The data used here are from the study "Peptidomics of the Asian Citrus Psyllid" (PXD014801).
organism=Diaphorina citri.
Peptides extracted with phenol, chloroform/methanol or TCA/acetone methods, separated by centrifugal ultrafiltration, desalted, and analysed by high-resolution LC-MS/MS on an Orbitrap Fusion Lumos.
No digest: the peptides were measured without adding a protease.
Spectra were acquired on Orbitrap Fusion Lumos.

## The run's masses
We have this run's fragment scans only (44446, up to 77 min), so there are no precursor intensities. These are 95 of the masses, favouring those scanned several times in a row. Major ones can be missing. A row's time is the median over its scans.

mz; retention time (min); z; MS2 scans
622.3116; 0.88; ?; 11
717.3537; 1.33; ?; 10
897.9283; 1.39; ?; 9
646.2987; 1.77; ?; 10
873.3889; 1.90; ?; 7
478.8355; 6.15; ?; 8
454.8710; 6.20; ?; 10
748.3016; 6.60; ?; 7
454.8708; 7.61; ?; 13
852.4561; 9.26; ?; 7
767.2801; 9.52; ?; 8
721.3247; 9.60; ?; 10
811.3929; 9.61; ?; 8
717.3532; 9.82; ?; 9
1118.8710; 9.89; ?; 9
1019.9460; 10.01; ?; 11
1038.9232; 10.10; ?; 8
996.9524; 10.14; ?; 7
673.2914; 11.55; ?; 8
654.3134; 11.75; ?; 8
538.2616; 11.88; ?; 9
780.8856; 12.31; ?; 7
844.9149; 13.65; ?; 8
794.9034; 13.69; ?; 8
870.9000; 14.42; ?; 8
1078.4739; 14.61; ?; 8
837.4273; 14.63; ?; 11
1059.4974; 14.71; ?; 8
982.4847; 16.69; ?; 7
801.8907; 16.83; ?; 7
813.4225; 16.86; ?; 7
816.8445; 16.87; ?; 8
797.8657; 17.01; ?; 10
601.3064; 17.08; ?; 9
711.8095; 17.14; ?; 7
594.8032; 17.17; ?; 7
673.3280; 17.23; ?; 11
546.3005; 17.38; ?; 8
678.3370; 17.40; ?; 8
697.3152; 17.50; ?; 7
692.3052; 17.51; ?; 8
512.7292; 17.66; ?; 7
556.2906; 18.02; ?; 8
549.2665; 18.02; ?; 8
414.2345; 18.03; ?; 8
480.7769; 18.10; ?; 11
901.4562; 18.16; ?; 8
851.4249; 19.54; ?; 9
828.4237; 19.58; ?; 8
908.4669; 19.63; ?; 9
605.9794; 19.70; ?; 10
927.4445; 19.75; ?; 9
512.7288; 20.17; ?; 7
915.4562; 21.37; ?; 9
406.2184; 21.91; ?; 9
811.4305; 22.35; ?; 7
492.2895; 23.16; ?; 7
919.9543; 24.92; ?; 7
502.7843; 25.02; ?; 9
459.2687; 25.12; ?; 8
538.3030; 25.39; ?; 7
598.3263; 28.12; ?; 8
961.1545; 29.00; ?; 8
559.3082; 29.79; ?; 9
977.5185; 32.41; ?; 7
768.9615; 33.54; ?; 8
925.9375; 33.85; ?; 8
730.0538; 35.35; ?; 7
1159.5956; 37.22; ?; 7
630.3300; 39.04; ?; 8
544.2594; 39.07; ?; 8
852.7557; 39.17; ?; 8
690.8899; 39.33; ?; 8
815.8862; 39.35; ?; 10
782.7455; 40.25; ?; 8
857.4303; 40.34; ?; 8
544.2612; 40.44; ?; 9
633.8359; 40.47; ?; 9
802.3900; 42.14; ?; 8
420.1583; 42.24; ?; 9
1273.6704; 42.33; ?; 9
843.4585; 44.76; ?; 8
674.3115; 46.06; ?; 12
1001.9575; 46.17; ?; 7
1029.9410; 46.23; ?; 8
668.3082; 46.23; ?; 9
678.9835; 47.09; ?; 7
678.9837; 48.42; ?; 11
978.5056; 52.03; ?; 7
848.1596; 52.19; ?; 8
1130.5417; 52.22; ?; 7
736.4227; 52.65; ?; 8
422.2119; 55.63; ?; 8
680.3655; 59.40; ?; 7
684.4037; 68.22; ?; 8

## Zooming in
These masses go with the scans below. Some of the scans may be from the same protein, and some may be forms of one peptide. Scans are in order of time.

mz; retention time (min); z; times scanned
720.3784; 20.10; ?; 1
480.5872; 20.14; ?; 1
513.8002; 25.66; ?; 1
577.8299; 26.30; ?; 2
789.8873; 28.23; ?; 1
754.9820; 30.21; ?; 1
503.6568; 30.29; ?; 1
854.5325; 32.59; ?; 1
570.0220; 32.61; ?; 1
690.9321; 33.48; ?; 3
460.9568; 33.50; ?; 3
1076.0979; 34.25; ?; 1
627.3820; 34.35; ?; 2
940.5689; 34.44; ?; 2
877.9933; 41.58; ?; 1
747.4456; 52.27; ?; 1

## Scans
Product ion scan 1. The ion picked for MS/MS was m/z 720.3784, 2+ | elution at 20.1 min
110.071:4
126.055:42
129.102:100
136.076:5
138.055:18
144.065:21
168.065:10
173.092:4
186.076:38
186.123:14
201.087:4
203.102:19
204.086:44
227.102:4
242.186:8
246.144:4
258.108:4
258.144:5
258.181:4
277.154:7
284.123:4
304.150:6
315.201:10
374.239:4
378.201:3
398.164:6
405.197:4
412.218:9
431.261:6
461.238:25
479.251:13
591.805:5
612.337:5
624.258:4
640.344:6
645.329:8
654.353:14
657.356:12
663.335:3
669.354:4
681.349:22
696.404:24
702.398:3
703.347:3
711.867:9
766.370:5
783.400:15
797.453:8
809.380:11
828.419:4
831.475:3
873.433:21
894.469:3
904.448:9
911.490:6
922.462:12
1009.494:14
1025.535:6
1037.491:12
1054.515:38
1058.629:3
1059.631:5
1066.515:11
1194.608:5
Identified fragments:
- 246.144: y2
- 258.144: b3
- 284.123: PEG internal
- 374.239: y3
- 398.164: PEGN internal
- 412.218: KPEG internal
- 431.261: y4
- 591.805: y11^2+
- 612.337: b6
- 624.258: PEGNPE internal
- 654.353: b13^2+
- 657.356: y6
- 669.354: b7
- 711.867: p-NH3^2+
- 766.370: b8-NH3
- 783.400: b8
- 828.419: y8
- 1009.494: b10
- 1037.491: y10-NH3
- 1054.515: y10
- 1066.515: b11
- 1194.608: b12
Top candidate: SGLKPEGNPEGKLN (0.99)
Protein: Uncharacterized protein LOC103507166 isoform X1 (LOC103507166, A0A1S3CXH2)

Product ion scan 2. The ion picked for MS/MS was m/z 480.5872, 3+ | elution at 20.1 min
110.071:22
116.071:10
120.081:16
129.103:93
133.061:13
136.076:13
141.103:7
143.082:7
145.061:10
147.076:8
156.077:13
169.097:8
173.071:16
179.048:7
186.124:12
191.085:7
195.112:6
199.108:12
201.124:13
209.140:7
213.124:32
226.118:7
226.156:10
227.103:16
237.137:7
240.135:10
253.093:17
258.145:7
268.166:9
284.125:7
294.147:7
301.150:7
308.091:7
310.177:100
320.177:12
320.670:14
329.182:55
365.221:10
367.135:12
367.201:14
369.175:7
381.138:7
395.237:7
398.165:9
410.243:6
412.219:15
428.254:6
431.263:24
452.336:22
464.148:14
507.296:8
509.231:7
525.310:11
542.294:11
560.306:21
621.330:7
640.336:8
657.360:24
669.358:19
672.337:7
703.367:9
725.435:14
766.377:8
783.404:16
The same neutral mass as scan 1, in a different charge state and at about the same time. Recurring here: that scan's b3, b7, b8, y4 and y6.
Identified fragments:
- 133.061: y1
- 145.061: b2
- 240.135: b3-H2O
- 258.145: b3
- 284.125: PEG internal
- 320.177: y6-H2O^2+
- 320.670: y6-NH3^2+
- 329.182: y6^2+
- 398.165: PEGN internal
- 412.219: KPEG internal
- 428.254: EGKL internal
- 431.263: y4
- 542.294: y5-H2O
- 560.306: y5
- 640.336: y6-NH3
- 657.360: y6
- 669.358: b7
- 766.377: b8-NH3
- 783.404: b8
Top candidate: SGLKPEGNPEGKLN (0.99)
Protein: Uncharacterized protein LOC103507166 isoform X1 (LOC103507166, A0A1S3CXH2)

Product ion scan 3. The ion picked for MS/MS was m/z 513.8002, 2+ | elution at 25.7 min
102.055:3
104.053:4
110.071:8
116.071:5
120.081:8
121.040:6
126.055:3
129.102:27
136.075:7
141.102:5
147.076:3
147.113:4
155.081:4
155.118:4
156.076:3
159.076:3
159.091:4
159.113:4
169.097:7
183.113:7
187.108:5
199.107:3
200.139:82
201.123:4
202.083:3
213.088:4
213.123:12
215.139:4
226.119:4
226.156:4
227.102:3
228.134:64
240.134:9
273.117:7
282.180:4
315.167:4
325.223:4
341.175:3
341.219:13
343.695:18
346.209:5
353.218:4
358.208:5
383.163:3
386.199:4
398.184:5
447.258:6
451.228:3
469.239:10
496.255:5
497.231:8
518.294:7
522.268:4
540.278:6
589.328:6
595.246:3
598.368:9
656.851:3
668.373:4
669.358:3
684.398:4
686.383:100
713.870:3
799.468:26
Identified fragments:
- 129.102: y1-H2O
- 141.102: PA-CO internal
- 147.113: y1
- 159.076: TG internal
- 169.097: PA internal
- 200.139: a2
- 201.123: y2-NH3
- 228.134: b2
- 240.134: PAA internal
- 282.180: IPA internal
- 341.219: b3
- 343.695: y8^2+
- 346.209: y4
- 353.218: IPAA internal
- 447.258: y5
- 469.239: PAATGA internal
- 518.294: y6
- 589.328: y7
- 668.373: y8-H2O
- 669.358: y8-NH3
- 686.383: y8
- 799.468: y9
Top candidate: NIIPAATGAAK (0.99)
Protein: Glyceraldehyde-3-phosphate dehydrogenase (LOC103516640, A0A1S4EKC4)

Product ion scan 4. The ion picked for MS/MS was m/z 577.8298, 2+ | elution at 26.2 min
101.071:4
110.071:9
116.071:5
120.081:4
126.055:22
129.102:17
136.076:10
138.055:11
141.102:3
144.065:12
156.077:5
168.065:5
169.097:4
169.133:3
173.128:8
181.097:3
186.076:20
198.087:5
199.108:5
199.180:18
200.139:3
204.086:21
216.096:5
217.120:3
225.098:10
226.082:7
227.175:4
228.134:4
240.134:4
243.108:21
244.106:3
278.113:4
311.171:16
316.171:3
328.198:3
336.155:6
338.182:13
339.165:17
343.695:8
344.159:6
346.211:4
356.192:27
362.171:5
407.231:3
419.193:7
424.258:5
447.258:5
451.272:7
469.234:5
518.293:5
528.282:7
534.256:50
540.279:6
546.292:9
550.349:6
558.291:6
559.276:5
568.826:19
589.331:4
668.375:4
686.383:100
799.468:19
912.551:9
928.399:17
Relative to scan 3, the neutral mass is about 128.06 Da heavier. The peaks in common include that scan's y4, y5, y6, y7, y8, y8^2+ and y9. Shifted by that mass: scan 3's b2 to 356.192 (b3 here).
Identified fragments:
- 101.071: a1
- 129.102: y1-H2O
- 141.102: PA-CO internal
- 169.097: PA internal
- 199.180: II-CO internal
- 200.139: y2-H2O
- 225.098: b2-H2O
- 226.082: b2-NH3
- 227.175: II internal
- 228.134: NI internal
- 240.134: PAA internal
- 243.108: b2
- 328.198: a3
- 338.182: b3-H2O
- 339.165: b3-NH3
- 343.695: y8^2+
- 346.211: y4
- 356.192: b3
- 447.258: y5
- 518.293: y6
- 568.826: p-H2O^2+
- 589.331: y7
- 668.375: y8-H2O
- 686.383: y8
- 799.468: y9
- 912.551: y10
Top candidate: QNIIPAATGAAK (0.99)
Protein: Glyceraldehyde-3-phosphate dehydrogenase (LOC103516640, A0A1S4EKC4)

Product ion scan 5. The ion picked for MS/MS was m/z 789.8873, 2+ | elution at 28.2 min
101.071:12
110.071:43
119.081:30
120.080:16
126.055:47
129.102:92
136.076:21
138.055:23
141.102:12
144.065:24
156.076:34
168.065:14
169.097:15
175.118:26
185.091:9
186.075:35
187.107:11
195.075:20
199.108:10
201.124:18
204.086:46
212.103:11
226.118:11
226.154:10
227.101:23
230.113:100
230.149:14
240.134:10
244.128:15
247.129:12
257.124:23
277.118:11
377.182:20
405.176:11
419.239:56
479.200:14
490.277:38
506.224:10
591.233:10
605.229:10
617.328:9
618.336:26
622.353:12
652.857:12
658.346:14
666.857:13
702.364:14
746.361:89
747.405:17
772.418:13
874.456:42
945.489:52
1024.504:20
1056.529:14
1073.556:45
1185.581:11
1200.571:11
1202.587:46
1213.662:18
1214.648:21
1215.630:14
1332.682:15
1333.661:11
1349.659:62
Identified fragments:
- 101.071: imm. Q
- 120.080: imm. F
- 212.103: b2-H2O
- 230.113: b2
- 377.182: b3
- 405.176: QFE internal
- 419.239: y3
- 490.277: y4
- 506.224: b4
- 618.336: y5
- 874.456: y7
- 945.489: y8
- 1056.529: y9-NH3
- 1073.556: y9
- 1202.587: y10
- 1349.659: y11
Top candidate: TQFEQAQQQAPRF (0.99)
Protein: Secretory carrier-associated membrane protein (LOC103509284, A0A3Q0IT75)

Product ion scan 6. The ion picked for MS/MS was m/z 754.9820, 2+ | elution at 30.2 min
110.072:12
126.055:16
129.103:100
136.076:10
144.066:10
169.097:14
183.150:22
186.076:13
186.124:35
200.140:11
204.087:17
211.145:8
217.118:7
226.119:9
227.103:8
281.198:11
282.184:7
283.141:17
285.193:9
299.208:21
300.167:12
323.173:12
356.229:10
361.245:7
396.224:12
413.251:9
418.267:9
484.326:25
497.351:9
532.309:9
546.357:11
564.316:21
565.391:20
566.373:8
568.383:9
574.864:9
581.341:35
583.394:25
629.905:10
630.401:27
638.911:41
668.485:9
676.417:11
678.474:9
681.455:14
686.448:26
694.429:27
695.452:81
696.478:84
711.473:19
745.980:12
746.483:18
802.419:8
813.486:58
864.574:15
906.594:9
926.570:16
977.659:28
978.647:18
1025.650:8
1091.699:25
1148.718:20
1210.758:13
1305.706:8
Identified fragments:
- 169.097: PA internal
- 183.150: IP-CO internal
- 186.124: GK internal
- 200.140: b2
- 211.145: IP internal
- 281.198: b3-H2O
- 282.184: b3-NH3
- 285.193: VGK internal
- 299.208: b3
- 300.167: NGK internal
- 356.229: b4
- 361.245: y3
- 396.224: PALN internal
- 413.251: LNGK internal
- 418.267: y4
- 484.326: b5
- 532.309: y5
- 546.357: b11^2+
- 566.373: b6-NH3
- 574.864: b12^2+
- 581.341: PALNGK internal
- 583.394: b6
- 629.905: b13-H2O^2+
- 630.401: b13-NH3^2+
- 638.911: b13^2+
- 668.485: a7
- 678.474: b7-H2O
- 686.448: b14-H2O^2+
- 695.452: b14^2+
- 696.478: b7
- 745.980: p-H2O^2+
- 746.483: p-H2O^2+ 13C
- 813.486: y8
- 864.574: b9
- 926.570: y9
- 977.659: b10
- 1091.699: b11
- 1148.718: b12
- 1210.758: y12
Top candidate: KAVGKVIPALNGKLT (0.99)
Protein: Glyceraldehyde-3-phosphate dehydrogenase (LOC103516640, A0A1S4EKC4)

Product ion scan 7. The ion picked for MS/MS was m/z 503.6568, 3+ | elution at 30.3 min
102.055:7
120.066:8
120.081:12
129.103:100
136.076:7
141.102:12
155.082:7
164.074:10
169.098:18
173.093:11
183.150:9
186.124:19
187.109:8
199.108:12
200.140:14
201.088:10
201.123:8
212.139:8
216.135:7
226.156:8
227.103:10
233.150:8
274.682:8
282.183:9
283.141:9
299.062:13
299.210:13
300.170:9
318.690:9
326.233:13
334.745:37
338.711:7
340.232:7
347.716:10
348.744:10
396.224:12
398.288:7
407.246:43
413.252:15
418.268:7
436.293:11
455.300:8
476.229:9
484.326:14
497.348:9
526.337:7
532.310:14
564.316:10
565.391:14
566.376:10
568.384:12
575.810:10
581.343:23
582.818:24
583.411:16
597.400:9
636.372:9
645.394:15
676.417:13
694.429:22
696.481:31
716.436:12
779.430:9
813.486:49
The same neutral mass as scan 6, in a different charge state and at about the same time. The peaks in common include scan 6's b2, b3, b5, b7, y4, y5 and y8.
Identified fragments:
- 102.055: y1-H2O
- 120.066: y1
- 141.102: b3-H2O^2+
- 200.140: b2
- 201.123: y4-NH3^2+
- 233.150: y2
- 282.183: b3-NH3
- 299.210: b3
- 300.170: NGK internal
- 340.232: b7-NH3^2+
- 348.744: b7^2+
- 396.224: PALN internal
- 407.246: y8^2+
- 413.252: LNGK internal
- 418.268: y4
- 484.326: b5
- 532.310: y5
- 565.391: b6-H2O
- 581.343: PALNGK internal
- 645.394: y6
- 696.481: b7
- 716.436: y7
- 813.486: y8
Top candidate: KAVGKVIPALNGKLT (0.99)
Protein: Glyceraldehyde-3-phosphate dehydrogenase (LOC103516640, A0A1S4EKC4)

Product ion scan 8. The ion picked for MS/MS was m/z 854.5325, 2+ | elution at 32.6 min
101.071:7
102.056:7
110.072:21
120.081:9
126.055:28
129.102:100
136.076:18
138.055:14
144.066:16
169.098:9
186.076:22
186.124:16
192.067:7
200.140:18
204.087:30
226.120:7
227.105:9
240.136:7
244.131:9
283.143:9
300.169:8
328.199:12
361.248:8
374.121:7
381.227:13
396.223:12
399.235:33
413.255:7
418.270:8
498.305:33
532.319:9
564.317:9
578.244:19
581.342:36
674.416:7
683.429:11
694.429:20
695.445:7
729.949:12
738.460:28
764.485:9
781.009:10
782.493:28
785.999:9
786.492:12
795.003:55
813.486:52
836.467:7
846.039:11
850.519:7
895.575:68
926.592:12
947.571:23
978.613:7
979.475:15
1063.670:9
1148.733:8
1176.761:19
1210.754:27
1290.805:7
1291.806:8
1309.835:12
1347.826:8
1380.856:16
Compared with scan 6, the neutral mass is about 199.10 Da heavier. Shared peaks include scan 6's y3, y4, y5, y8 and y12. Shifted by that mass: scan 6's b2 to 399.235 (b5 here), b3 to 498.305 (b6 here), b5 to 683.429 (b8 here), b6 to 782.493 (b9 here), b7 to 895.575 (b10 here).
Identified fragments:
- 101.071: a2
- 102.056: y1-H2O
- 169.098: PA internal
- 186.124: GK internal
- 200.140: AK internal
- 300.169: NGK internal
- 328.199: b4
- 361.248: y3
- 381.227: b5-H2O
- 399.235: b5
- 413.255: LNGK internal
- 418.270: y4
- 498.305: b6
- 532.319: y5
- 581.342: PALNGK internal
- 674.416: b15^2+
- 683.429: b8
- 729.949: b16-NH3^2+
- 738.460: b16^2+
- 764.485: b9-H2O
- 782.493: b9
- 785.999: b17-H2O^2+
- 786.492: b17-NH3^2+
- 795.003: b17^2+
- 813.486: y8
- 895.575: b10
- 1063.670: b12
- 1176.761: b13
- 1210.754: y12
- 1290.805: b14
- 1291.806: y13-H2O
- 1309.835: y13
- 1347.826: b15
- 1380.856: y14
Top candidate: GAAKAVGKVIPALNGKLT (0.99)
Protein: Glyceraldehyde-3-phosphate dehydrogenase (LOC103516640, A0A1S4EKC4)

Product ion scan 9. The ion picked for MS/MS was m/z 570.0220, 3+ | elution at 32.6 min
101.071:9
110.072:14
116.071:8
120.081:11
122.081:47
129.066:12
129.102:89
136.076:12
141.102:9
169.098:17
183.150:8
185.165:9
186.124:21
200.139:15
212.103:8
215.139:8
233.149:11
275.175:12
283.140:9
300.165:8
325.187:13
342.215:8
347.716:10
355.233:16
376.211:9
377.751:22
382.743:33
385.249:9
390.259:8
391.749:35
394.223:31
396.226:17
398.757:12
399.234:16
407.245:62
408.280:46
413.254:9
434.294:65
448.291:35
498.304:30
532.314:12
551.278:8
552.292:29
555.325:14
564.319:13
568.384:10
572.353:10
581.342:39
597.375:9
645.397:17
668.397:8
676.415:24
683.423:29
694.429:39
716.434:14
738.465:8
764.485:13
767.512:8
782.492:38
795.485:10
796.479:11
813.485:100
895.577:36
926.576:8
The same neutral mass as scan 8, in a different charge state and at about the same time. The peaks in common include scan 8's b5, b6, b8, b9, b10, b16^2+, y5 and y8.
Identified fragments:
- 101.071: a2
- 129.066: b2
- 141.102: PA-CO internal
- 169.098: PA internal
- 186.124: GK internal
- 200.139: AK internal
- 215.139: y2-H2O
- 233.149: y2
- 342.215: b8^2+
- 382.743: b9-H2O^2+
- 391.749: b9^2+
- 396.226: PALN internal
- 399.234: b5
- 407.245: y8^2+
- 413.254: LNGK internal
- 448.291: b10^2+
- 498.304: b6
- 532.314: y5
- 555.325: b7
- 581.342: PALNGK internal
- 597.375: y12-NH3^2+
- 645.397: y6
- 683.423: b8
- 716.434: y7
- 738.465: b16^2+
- 764.485: b9-H2O
- 782.492: b9
- 795.485: y8-H2O
- 813.485: y8
- 895.577: b10
- 926.576: y9
Top candidate: GAAKAVGKVIPALNGKLT (0.99)
Protein: Glyceraldehyde-3-phosphate dehydrogenase (LOC103516640, A0A1S4EKC4)

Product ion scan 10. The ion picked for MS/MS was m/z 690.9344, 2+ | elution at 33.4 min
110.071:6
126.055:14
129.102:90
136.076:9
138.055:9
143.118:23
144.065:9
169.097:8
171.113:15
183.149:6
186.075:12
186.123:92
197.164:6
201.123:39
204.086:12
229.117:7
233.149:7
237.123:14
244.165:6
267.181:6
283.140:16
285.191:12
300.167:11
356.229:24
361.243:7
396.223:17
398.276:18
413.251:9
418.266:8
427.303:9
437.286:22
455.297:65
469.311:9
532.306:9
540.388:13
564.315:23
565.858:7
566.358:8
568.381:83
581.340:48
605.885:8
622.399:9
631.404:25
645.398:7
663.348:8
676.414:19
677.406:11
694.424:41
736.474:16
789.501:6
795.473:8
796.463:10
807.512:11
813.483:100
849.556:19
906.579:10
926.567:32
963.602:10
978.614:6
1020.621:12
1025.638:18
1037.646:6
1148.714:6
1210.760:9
Relative to scan 7, the neutral mass is about 128.09 Da lighter. Shared peaks include scan 7's y2, y4, y5, y6 and y8. Moved by the same mass: scan 7's b3 to 171.113 (b2 here), b5 to 356.229 (b4 here), b7 to 568.381 (b6 here).
Identified fragments:
- 143.118: a2
- 169.097: PA internal
- 171.113: b2
- 186.123: GK internal
- 233.149: y2
- 285.191: VGK internal
- 300.167: NGK internal
- 356.229: b4
- 361.243: y3
- 396.223: PALN internal
- 398.276: GKVI internal
- 413.251: LNGK internal
- 418.266: y4
- 427.303: a5
- 437.286: b5-H2O
- 455.297: b5
- 532.306: y5
- 540.388: a6
- 565.858: b12-H2O^2+
- 566.358: b12-H2O^2+ 13C
- 568.381: b6
- 581.340: PALNGK internal
- 605.885: y12^2+
- 622.399: b13-H2O^2+
- 631.404: b13^2+
- 645.398: y6
- 736.474: b8
- 795.473: y8-H2O
- 796.463: y8-NH3
- 813.483: y8
- 849.556: b9
- 926.567: y9
- 963.602: b10
- 1020.621: b11
- 1025.638: y10
- 1148.714: b12
- 1210.760: y12
Top candidate: AVGKVIPALNGKLT (0.99)
Protein: Glyceraldehyde-3-phosphate dehydrogenase (LOC103516640, A0A1S4EKC4)

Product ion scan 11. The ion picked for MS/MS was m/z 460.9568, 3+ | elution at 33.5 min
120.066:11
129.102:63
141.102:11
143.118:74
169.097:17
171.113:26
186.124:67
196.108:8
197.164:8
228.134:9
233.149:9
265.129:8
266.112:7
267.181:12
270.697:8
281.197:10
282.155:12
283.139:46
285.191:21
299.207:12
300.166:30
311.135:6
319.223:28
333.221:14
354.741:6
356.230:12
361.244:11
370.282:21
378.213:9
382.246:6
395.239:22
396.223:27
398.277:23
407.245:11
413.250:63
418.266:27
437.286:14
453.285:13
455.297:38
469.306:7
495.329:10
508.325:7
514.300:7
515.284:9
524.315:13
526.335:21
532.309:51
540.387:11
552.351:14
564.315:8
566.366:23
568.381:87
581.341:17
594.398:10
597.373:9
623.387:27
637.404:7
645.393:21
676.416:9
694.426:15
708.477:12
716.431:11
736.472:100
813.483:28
The same neutral mass as scan 10, at another charge and at about the same time. Shared peaks include that scan's b6, b8, y2, y3, y4, y5, y6 and y8.
Identified fragments:
- 120.066: y1
- 141.102: PA-CO internal
- 143.118: a2
- 169.097: PA internal
- 171.113: b2
- 186.124: GK internal
- 228.134: b3
- 233.149: y2
- 285.191: VGK internal
- 299.207: GKL internal
- 300.166: NGK internal
- 333.221: b7^2+
- 356.230: b4
- 361.244: y3
- 396.223: PALN internal
- 398.277: GKVI internal
- 407.245: y8^2+
- 413.250: LNGK internal
- 418.266: y4
- 437.286: b5-H2O
- 455.297: b5
- 514.300: y5-H2O
- 515.284: y5-NH3
- 532.309: y5
- 540.387: a6
- 568.381: b6
- 581.341: PALNGK internal
- 645.393: y6
- 708.477: a8
- 716.431: y7
- 736.472: b8
- 813.483: y8
Top candidate: AVGKVIPALNGKLT (0.99)
Protein: Glyceraldehyde-3-phosphate dehydrogenase (LOC103516640, A0A1S4EKC4)

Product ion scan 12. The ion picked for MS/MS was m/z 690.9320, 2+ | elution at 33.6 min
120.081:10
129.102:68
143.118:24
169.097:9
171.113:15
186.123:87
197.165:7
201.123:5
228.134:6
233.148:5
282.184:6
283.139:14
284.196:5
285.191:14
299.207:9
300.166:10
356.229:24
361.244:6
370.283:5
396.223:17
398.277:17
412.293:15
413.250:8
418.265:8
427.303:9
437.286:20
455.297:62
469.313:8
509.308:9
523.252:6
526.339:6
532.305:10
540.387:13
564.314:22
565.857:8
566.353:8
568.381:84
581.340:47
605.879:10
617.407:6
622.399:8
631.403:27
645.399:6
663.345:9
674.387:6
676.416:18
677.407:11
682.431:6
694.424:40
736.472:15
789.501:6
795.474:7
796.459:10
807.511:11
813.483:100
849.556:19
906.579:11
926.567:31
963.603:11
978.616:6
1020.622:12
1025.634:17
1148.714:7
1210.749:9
Same neutral mass as scan 11, at another charge and at about the same time. Recurring here: that scan's b6, b8, y2, y3, y4, y5, y6 and y8.
Identified fragments:
- 143.118: a2
- 169.097: PA internal
- 171.113: b2
- 186.123: GK internal
- 228.134: b3
- 233.148: y2
- 285.191: VGK internal
- 299.207: GKL internal
- 300.166: NGK internal
- 356.229: b4
- 361.244: y3
- 396.223: PALN internal
- 398.277: GKVI internal
- 413.250: LNGK internal
- 418.265: y4
- 427.303: a5
- 437.286: b5-H2O
- 455.297: b5
- 532.305: y5
- 540.387: a6
- 565.857: b12-H2O^2+
- 566.353: b12-NH3^2+
- 568.381: b6
- 581.340: PALNGK internal
- 605.879: y12^2+
- 622.399: b13-H2O^2+
- 631.403: b13^2+
- 645.399: y6
- 736.472: b8
- 795.474: y8-H2O
- 796.459: y8-NH3
- 813.483: y8
- 849.556: b9
- 926.567: y9
- 963.603: b10
- 1020.622: b11
- 1025.634: y10
- 1148.714: b12
- 1210.749: y12
Top candidate: AVGKVIPALNGKLT (0.99)
Protein: Glyceraldehyde-3-phosphate dehydrogenase (LOC103516640, A0A1S4EKC4)

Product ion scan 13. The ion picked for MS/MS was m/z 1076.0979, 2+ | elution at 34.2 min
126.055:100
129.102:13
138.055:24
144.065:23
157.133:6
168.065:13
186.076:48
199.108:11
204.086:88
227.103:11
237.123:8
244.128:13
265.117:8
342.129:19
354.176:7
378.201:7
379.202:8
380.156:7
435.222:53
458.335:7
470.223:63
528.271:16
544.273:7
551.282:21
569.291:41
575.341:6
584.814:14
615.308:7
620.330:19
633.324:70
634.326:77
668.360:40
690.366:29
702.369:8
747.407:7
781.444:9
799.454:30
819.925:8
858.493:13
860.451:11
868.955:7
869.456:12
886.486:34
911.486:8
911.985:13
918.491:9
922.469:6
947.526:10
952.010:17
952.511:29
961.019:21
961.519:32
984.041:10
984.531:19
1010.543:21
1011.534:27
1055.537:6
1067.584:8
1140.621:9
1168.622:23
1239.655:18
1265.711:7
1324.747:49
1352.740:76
Identified fragments:
- 157.133: a2
- 342.129: PED internal
- 354.176: PNAA internal
- 458.335: y4
- 470.223: PEDK internal
- 569.291: PEDKV internal
- 575.341: b5
- 584.814: b11^2+
- 620.330: b12^2+
- 668.360: b13-NH3^2+
- 690.366: b6
- 702.369: PHRDPV internal
- 781.444: y7-H2O
- 799.454: y7
- 858.493: a8
- 869.456: b8-NH3
- 886.486: b8
- 911.486: b17^2+
- 911.985: b17^2+ 13C
- 952.010: b18-H2O^2+
- 952.511: b18-NH3^2+
- 961.019: b18^2+
- 961.519: b18^2+ 13C
- 984.041: y18^2+
- 1010.543: b19^2+
- 1067.584: p-NH3^2+
- 1140.621: a11
- 1168.622: b11
- 1239.655: b12
- 1265.711: y12
- 1324.747: a13
- 1352.740: b13
Top candidate: AIPHRDPVPNAAIPEDKVVI (0.99)
Protein: gamma-glutamylcyclotransferase (LOC103513801, A0A1S3D8W9)

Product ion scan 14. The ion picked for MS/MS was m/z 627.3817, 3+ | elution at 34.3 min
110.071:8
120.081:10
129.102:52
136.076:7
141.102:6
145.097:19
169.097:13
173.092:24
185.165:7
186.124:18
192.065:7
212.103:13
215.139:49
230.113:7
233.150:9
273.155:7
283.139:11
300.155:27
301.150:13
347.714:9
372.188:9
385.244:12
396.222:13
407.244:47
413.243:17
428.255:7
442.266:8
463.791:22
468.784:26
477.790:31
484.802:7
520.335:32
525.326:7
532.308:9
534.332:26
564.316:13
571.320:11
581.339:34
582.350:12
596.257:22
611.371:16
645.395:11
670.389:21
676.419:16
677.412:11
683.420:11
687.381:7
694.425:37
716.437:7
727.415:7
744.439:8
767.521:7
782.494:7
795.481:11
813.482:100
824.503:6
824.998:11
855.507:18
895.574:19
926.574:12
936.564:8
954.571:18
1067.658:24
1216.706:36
Compared with scan 8, the neutral mass is about 172.07 Da heavier. The peaks in common include scan 8's y5 and y8. Shifted by that mass: that scan's b5 to 571.320 (b7 here), b6 to 670.389 (b8 here), b8 to 855.507 (b10 here), b9 to 954.571 (b11 here), b10 to 1067.658 (b12 here).
Identified fragments:
- 141.102: PA-CO internal
- 145.097: a2
- 169.097: PA internal
- 173.092: b2
- 186.124: GK internal
- 212.103: b3-H2O
- 215.139: y2-H2O
- 230.113: b3
- 233.150: y2
- 273.155: a4
- 283.139: b4-H2O
- 301.150: b4
- 372.188: b5
- 396.222: PALN internal
- 407.244: y8^2+
- 428.255: b10^2+
- 463.791: y9^2+
- 468.784: b11-H2O^2+
- 477.790: b11^2+
- 525.326: b12-H2O^2+
- 532.308: y5
- 534.332: b12^2+
- 571.320: b7
- 581.339: PALNGK internal
- 645.395: y6
- 670.389: b8
- 716.437: y7
- 727.415: b9
- 795.481: y8-H2O
- 813.482: y8
- 824.503: b18^2+
- 824.998: b18^2+ 13C
- 855.507: b10
- 926.574: y9
- 936.564: b11-H2O
- 954.571: b11
- 1067.658: b12
Top candidate: ATGAAKAVGKVIPALNGKLT (0.99)
Protein: Glyceraldehyde-3-phosphate dehydrogenase (LOC103516640, A0A1S4EKC4)

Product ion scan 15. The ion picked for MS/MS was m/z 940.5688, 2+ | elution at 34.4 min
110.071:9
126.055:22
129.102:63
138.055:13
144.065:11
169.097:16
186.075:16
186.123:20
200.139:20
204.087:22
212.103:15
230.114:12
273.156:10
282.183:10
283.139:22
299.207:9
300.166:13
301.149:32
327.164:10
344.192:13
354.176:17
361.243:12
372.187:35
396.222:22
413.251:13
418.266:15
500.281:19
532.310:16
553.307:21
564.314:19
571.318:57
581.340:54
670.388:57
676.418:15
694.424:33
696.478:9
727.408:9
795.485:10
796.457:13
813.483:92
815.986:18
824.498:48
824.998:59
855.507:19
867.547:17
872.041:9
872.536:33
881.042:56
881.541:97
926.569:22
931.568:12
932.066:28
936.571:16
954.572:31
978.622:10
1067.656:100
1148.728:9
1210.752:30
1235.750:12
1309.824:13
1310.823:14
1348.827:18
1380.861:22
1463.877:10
The same neutral mass as scan 14, in a different charge state and at about the same time. Shared peaks include scan 14's b9, b10, b11, b12, b18^2+, y5, y8 and y9.
Identified fragments:
- 169.097: PA internal
- 186.123: GK internal
- 200.139: AK internal
- 212.103: b3-H2O
- 230.114: b3
- 273.156: a4
- 282.183: IPA internal
- 283.139: b4-H2O
- 299.207: KAV internal
- 300.166: NGK internal
- 301.149: b4
- 344.192: a5
- 354.176: b5-H2O
- 361.243: y3
- 372.187: b5
- 396.222: PALN internal
- 413.251: LNGK internal
- 418.266: y4
- 500.281: b6
- 532.310: y5
- 553.307: b7-H2O
- 571.318: b7
- 581.340: PALNGK internal
- 670.388: b8
- 727.408: b9
- 796.457: y8-NH3
- 813.483: y8
- 815.986: b18-NH3^2+
- 824.498: b18^2+
- 824.998: b18^2+ 13C
- 855.507: b10
- 872.041: b19-H2O^2+
- 872.536: b19-NH3^2+
- 881.042: b19^2+
- 881.541: b19^2+ 13C
- 926.569: y9
- 931.568: p-H2O^2+
- 932.066: p-NH3^2+
- 936.571: b11-H2O
- 954.572: b11
- 1067.656: b12
- 1210.752: y12
- 1235.750: b14
- 1309.824: y13
- 1310.823: y13 13C
- 1348.827: b15
- 1380.861: y14
Top candidate: ATGAAKAVGKVIPALNGKLT (0.99)
Protein: Glyceraldehyde-3-phosphate dehydrogenase (LOC103516640, A0A1S4EKC4)

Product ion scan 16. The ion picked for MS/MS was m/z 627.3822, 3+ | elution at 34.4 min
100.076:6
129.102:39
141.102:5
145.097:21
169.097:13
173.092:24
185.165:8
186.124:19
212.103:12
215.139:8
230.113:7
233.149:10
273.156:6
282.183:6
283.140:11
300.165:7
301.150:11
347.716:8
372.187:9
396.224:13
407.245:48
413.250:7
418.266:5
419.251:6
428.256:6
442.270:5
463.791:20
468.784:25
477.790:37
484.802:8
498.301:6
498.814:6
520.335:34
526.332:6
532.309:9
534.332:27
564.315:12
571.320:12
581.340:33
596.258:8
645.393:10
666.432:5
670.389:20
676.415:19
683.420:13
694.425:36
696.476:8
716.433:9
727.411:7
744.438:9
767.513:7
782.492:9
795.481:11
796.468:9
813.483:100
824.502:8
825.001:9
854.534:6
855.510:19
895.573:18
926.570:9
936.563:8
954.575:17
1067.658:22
Same precursor as scan 14 and at about the same time. The peaks in common include that scan's y2, y5, y6, y7, y8, y8^2+, y9 and y9^2+.
Identified fragments:
- 141.102: PA-CO internal
- 145.097: a2
- 169.097: PA internal
- 173.092: b2
- 186.124: GK internal
- 212.103: b3-H2O
- 215.139: y2-H2O
- 230.113: b3
- 233.149: y2
- 273.156: a4
- 282.183: IPA internal
- 283.140: b4-H2O
- 300.165: NGK internal
- 301.150: b4
- 372.187: b5
- 396.224: PALN internal
- 407.245: y8^2+
- 413.250: LNGK internal
- 418.266: y4
- 419.251: b10-H2O^2+
- 428.256: b10^2+
- 463.791: y9^2+
- 468.784: b11-H2O^2+
- 477.790: b11^2+
- 532.309: y5
- 534.332: b12^2+
- 571.320: b7
- 581.340: PALNGK internal
- 645.393: y6
- 670.389: b8
- 716.433: y7
- 727.411: b9
- 813.483: y8
- 824.502: b18^2+
- 825.001: b18^2+ 13C
- 854.534: y18^2+
- 855.510: b10
- 926.570: y9
- 936.563: b11-H2O
- 954.575: b11
- 1067.658: b12
Top candidate: ATGAAKAVGKVIPALNGKLT (0.99)
Protein: Glyceraldehyde-3-phosphate dehydrogenase (LOC103516640, A0A1S4EKC4)

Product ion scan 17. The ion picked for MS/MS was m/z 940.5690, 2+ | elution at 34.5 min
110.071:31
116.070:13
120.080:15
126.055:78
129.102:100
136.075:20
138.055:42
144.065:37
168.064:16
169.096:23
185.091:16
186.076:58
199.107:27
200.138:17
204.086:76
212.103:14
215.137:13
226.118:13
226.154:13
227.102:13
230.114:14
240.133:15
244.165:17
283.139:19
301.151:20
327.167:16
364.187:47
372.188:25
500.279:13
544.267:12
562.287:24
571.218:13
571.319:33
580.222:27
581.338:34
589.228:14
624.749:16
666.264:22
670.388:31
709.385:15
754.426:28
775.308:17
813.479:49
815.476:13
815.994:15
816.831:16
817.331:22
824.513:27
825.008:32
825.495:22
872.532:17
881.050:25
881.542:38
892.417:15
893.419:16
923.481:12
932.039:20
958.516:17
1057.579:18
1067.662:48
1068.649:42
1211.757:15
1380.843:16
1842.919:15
The same neutral mass as scan 14, at another charge and at about the same time. Shared peaks include scan 14's b3, b4, b5, b7, b8, b12, b18^2+ and y8.
Identified fragments:
- 212.103: b3-H2O
- 215.137: y2-H2O
- 230.114: b3
- 283.139: b4-H2O
- 301.151: b4
- 372.188: b5
- 500.279: b6
- 571.319: b7
- 581.338: PALNGK internal
- 670.388: b8
- 813.479: y8
- 815.994: b18-NH3^2+
- 824.513: b18^2+
- 825.008: b18^2+ 13C
- 872.532: b19-NH3^2+
- 881.050: b19^2+
- 932.039: p-NH3^2+
- 1067.662: b12
- 1380.843: y14
Top candidate: ATGAAKAVGKVIPALNGKLT (0.90)
Protein: Glyceraldehyde-3-phosphate dehydrogenase (LOC103516640, A0A1S4EKC4)

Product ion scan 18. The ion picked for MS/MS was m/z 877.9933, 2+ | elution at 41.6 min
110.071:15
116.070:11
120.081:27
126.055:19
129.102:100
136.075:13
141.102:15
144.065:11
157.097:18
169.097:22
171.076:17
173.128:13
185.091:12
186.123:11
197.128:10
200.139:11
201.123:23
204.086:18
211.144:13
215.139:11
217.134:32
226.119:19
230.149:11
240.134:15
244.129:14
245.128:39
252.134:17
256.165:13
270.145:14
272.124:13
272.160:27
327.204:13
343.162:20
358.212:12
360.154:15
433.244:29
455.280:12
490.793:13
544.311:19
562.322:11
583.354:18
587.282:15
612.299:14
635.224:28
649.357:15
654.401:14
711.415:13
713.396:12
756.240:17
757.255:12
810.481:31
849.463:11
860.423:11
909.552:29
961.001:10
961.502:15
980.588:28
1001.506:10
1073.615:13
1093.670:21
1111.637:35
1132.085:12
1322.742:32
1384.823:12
Identified fragments:
- 120.081: imm. F
- 256.165: b3
- 327.204: b4
- 343.162: IND internal
- 358.212: PFI internal
- 360.154: DPF internal
- 433.244: y4
- 455.280: b10^2+
- 490.793: b11^2+
- 583.354: b7
- 711.415: b8
- 810.481: b9
- 909.552: b10
- 980.588: b11
- 1093.670: b12
- 1322.742: b14
Top candidate: AAIAKGAQVVAINDPFIG (0.99)
Protein: Glyceraldehyde-3-phosphate dehydrogenase (LOC103516640, A0A1S4EKC4)

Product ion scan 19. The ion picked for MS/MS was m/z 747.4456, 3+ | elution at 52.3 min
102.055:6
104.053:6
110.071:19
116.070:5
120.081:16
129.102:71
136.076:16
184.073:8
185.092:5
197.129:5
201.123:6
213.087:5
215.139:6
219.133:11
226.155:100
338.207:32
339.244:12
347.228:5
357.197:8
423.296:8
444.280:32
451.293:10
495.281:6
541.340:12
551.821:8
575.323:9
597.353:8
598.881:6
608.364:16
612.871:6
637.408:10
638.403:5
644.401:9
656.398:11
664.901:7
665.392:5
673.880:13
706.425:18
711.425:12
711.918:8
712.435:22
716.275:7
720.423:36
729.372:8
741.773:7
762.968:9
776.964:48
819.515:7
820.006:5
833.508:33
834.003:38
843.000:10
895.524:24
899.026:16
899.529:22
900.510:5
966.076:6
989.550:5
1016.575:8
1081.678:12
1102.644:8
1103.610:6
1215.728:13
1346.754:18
Identified fragments:
- 104.053: imm. M
- 110.071: imm. H
- 197.129: a2
- 201.123: y2-H2O
- 219.133: y2
- 338.207: b3
- 347.228: y3
- 357.197: MPK internal
- 423.296: a4
- 444.280: y4
- 451.293: b4
- 575.323: y5
- 612.871: b11^2+
- 656.398: b12^2+
- 711.425: b13-H2O^2+
- 711.918: b13-NH3^2+
- 720.423: b13^2+
- 741.773: p-NH3^3+
- 776.964: b14^2+
- 833.508: b15^2+
- 834.003: b15^2+ 13C
- 895.524: y16^2+
- 899.026: b16^2+
- 899.529: b16^2+ 13C
- 1016.575: y9
Top candidate: [-17.0265]-QLLLPKLINAHSQIIMPKLS (0.99)
Protein: Uncharacterized protein LOC103507166 isoform X1 (LOC103507166, A0A1S3CXH2)

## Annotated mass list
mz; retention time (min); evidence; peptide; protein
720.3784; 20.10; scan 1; SGLKPEGNPEGKLN; Uncharacterized protein LOC103507166 isoform X1 (A0A1S3CXH2)
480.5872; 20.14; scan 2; SGLKPEGNPEGKLN; Uncharacterized protein LOC103507166 isoform X1 (A0A1S3CXH2)
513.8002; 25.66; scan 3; NIIPAATGAAK; Glyceraldehyde-3-phosphate dehydrogenase (A0A1S4EKC4)
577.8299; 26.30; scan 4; QNIIPAATGAAK; Glyceraldehyde-3-phosphate dehydrogenase (A0A1S4EKC4)
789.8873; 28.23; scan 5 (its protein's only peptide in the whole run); TQFEQAQQQAPRF; Secretory carrier-associated membrane protein (A0A3Q0IT75) (rests on one peptide)
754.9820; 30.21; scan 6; KAVGKVIPALNGKLT; Glyceraldehyde-3-phosphate dehydrogenase (A0A1S4EKC4)
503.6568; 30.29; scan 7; KAVGKVIPALNGKLT; Glyceraldehyde-3-phosphate dehydrogenase (A0A1S4EKC4)
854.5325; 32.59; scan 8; GAAKAVGKVIPALNGKLT; Glyceraldehyde-3-phosphate dehydrogenase (A0A1S4EKC4)
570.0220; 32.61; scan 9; GAAKAVGKVIPALNGKLT; Glyceraldehyde-3-phosphate dehydrogenase (A0A1S4EKC4)
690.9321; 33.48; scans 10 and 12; AVGKVIPALNGKLT; Glyceraldehyde-3-phosphate dehydrogenase (A0A1S4EKC4)
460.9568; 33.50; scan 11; AVGKVIPALNGKLT; Glyceraldehyde-3-phosphate dehydrogenase (A0A1S4EKC4)
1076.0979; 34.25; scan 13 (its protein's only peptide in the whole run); AIPHRDPVPNAAIPEDKVVI; gamma-glutamylcyclotransferase (A0A1S3D8W9) (rests on one peptide)
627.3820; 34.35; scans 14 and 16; ATGAAKAVGKVIPALNGKLT; Glyceraldehyde-3-phosphate dehydrogenase (A0A1S4EKC4)
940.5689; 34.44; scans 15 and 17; ATGAAKAVGKVIPALNGKLT; Glyceraldehyde-3-phosphate dehydrogenase (A0A1S4EKC4)
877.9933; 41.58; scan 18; AAIAKGAQVVAINDPFIG; Glyceraldehyde-3-phosphate dehydrogenase (A0A1S4EKC4)
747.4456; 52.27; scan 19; [-17.0265]-QLLLPKLINAHSQIIMPKLS; Uncharacterized protein LOC103507166 isoform X1 (A0A1S3CXH2)

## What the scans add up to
- Scans 1, 2 and 19: 2 peptides of Uncharacterized protein LOC103507166 isoform X1 (LOC103507166, A0A1S3CXH2). These scans cover residues 20-39 and 145-158 of its 273 residues.
- Scans 3, 4, 6, 7, 8, 9, 10, 11, 12, 14, 15, 16, 17 and 18: 7 peptides of Glyceraldehyde-3-phosphate dehydrogenase (LOC103516640, A0A1S4EKC4). These scans cover residues 19-36 and 201-226 of its 332 residues.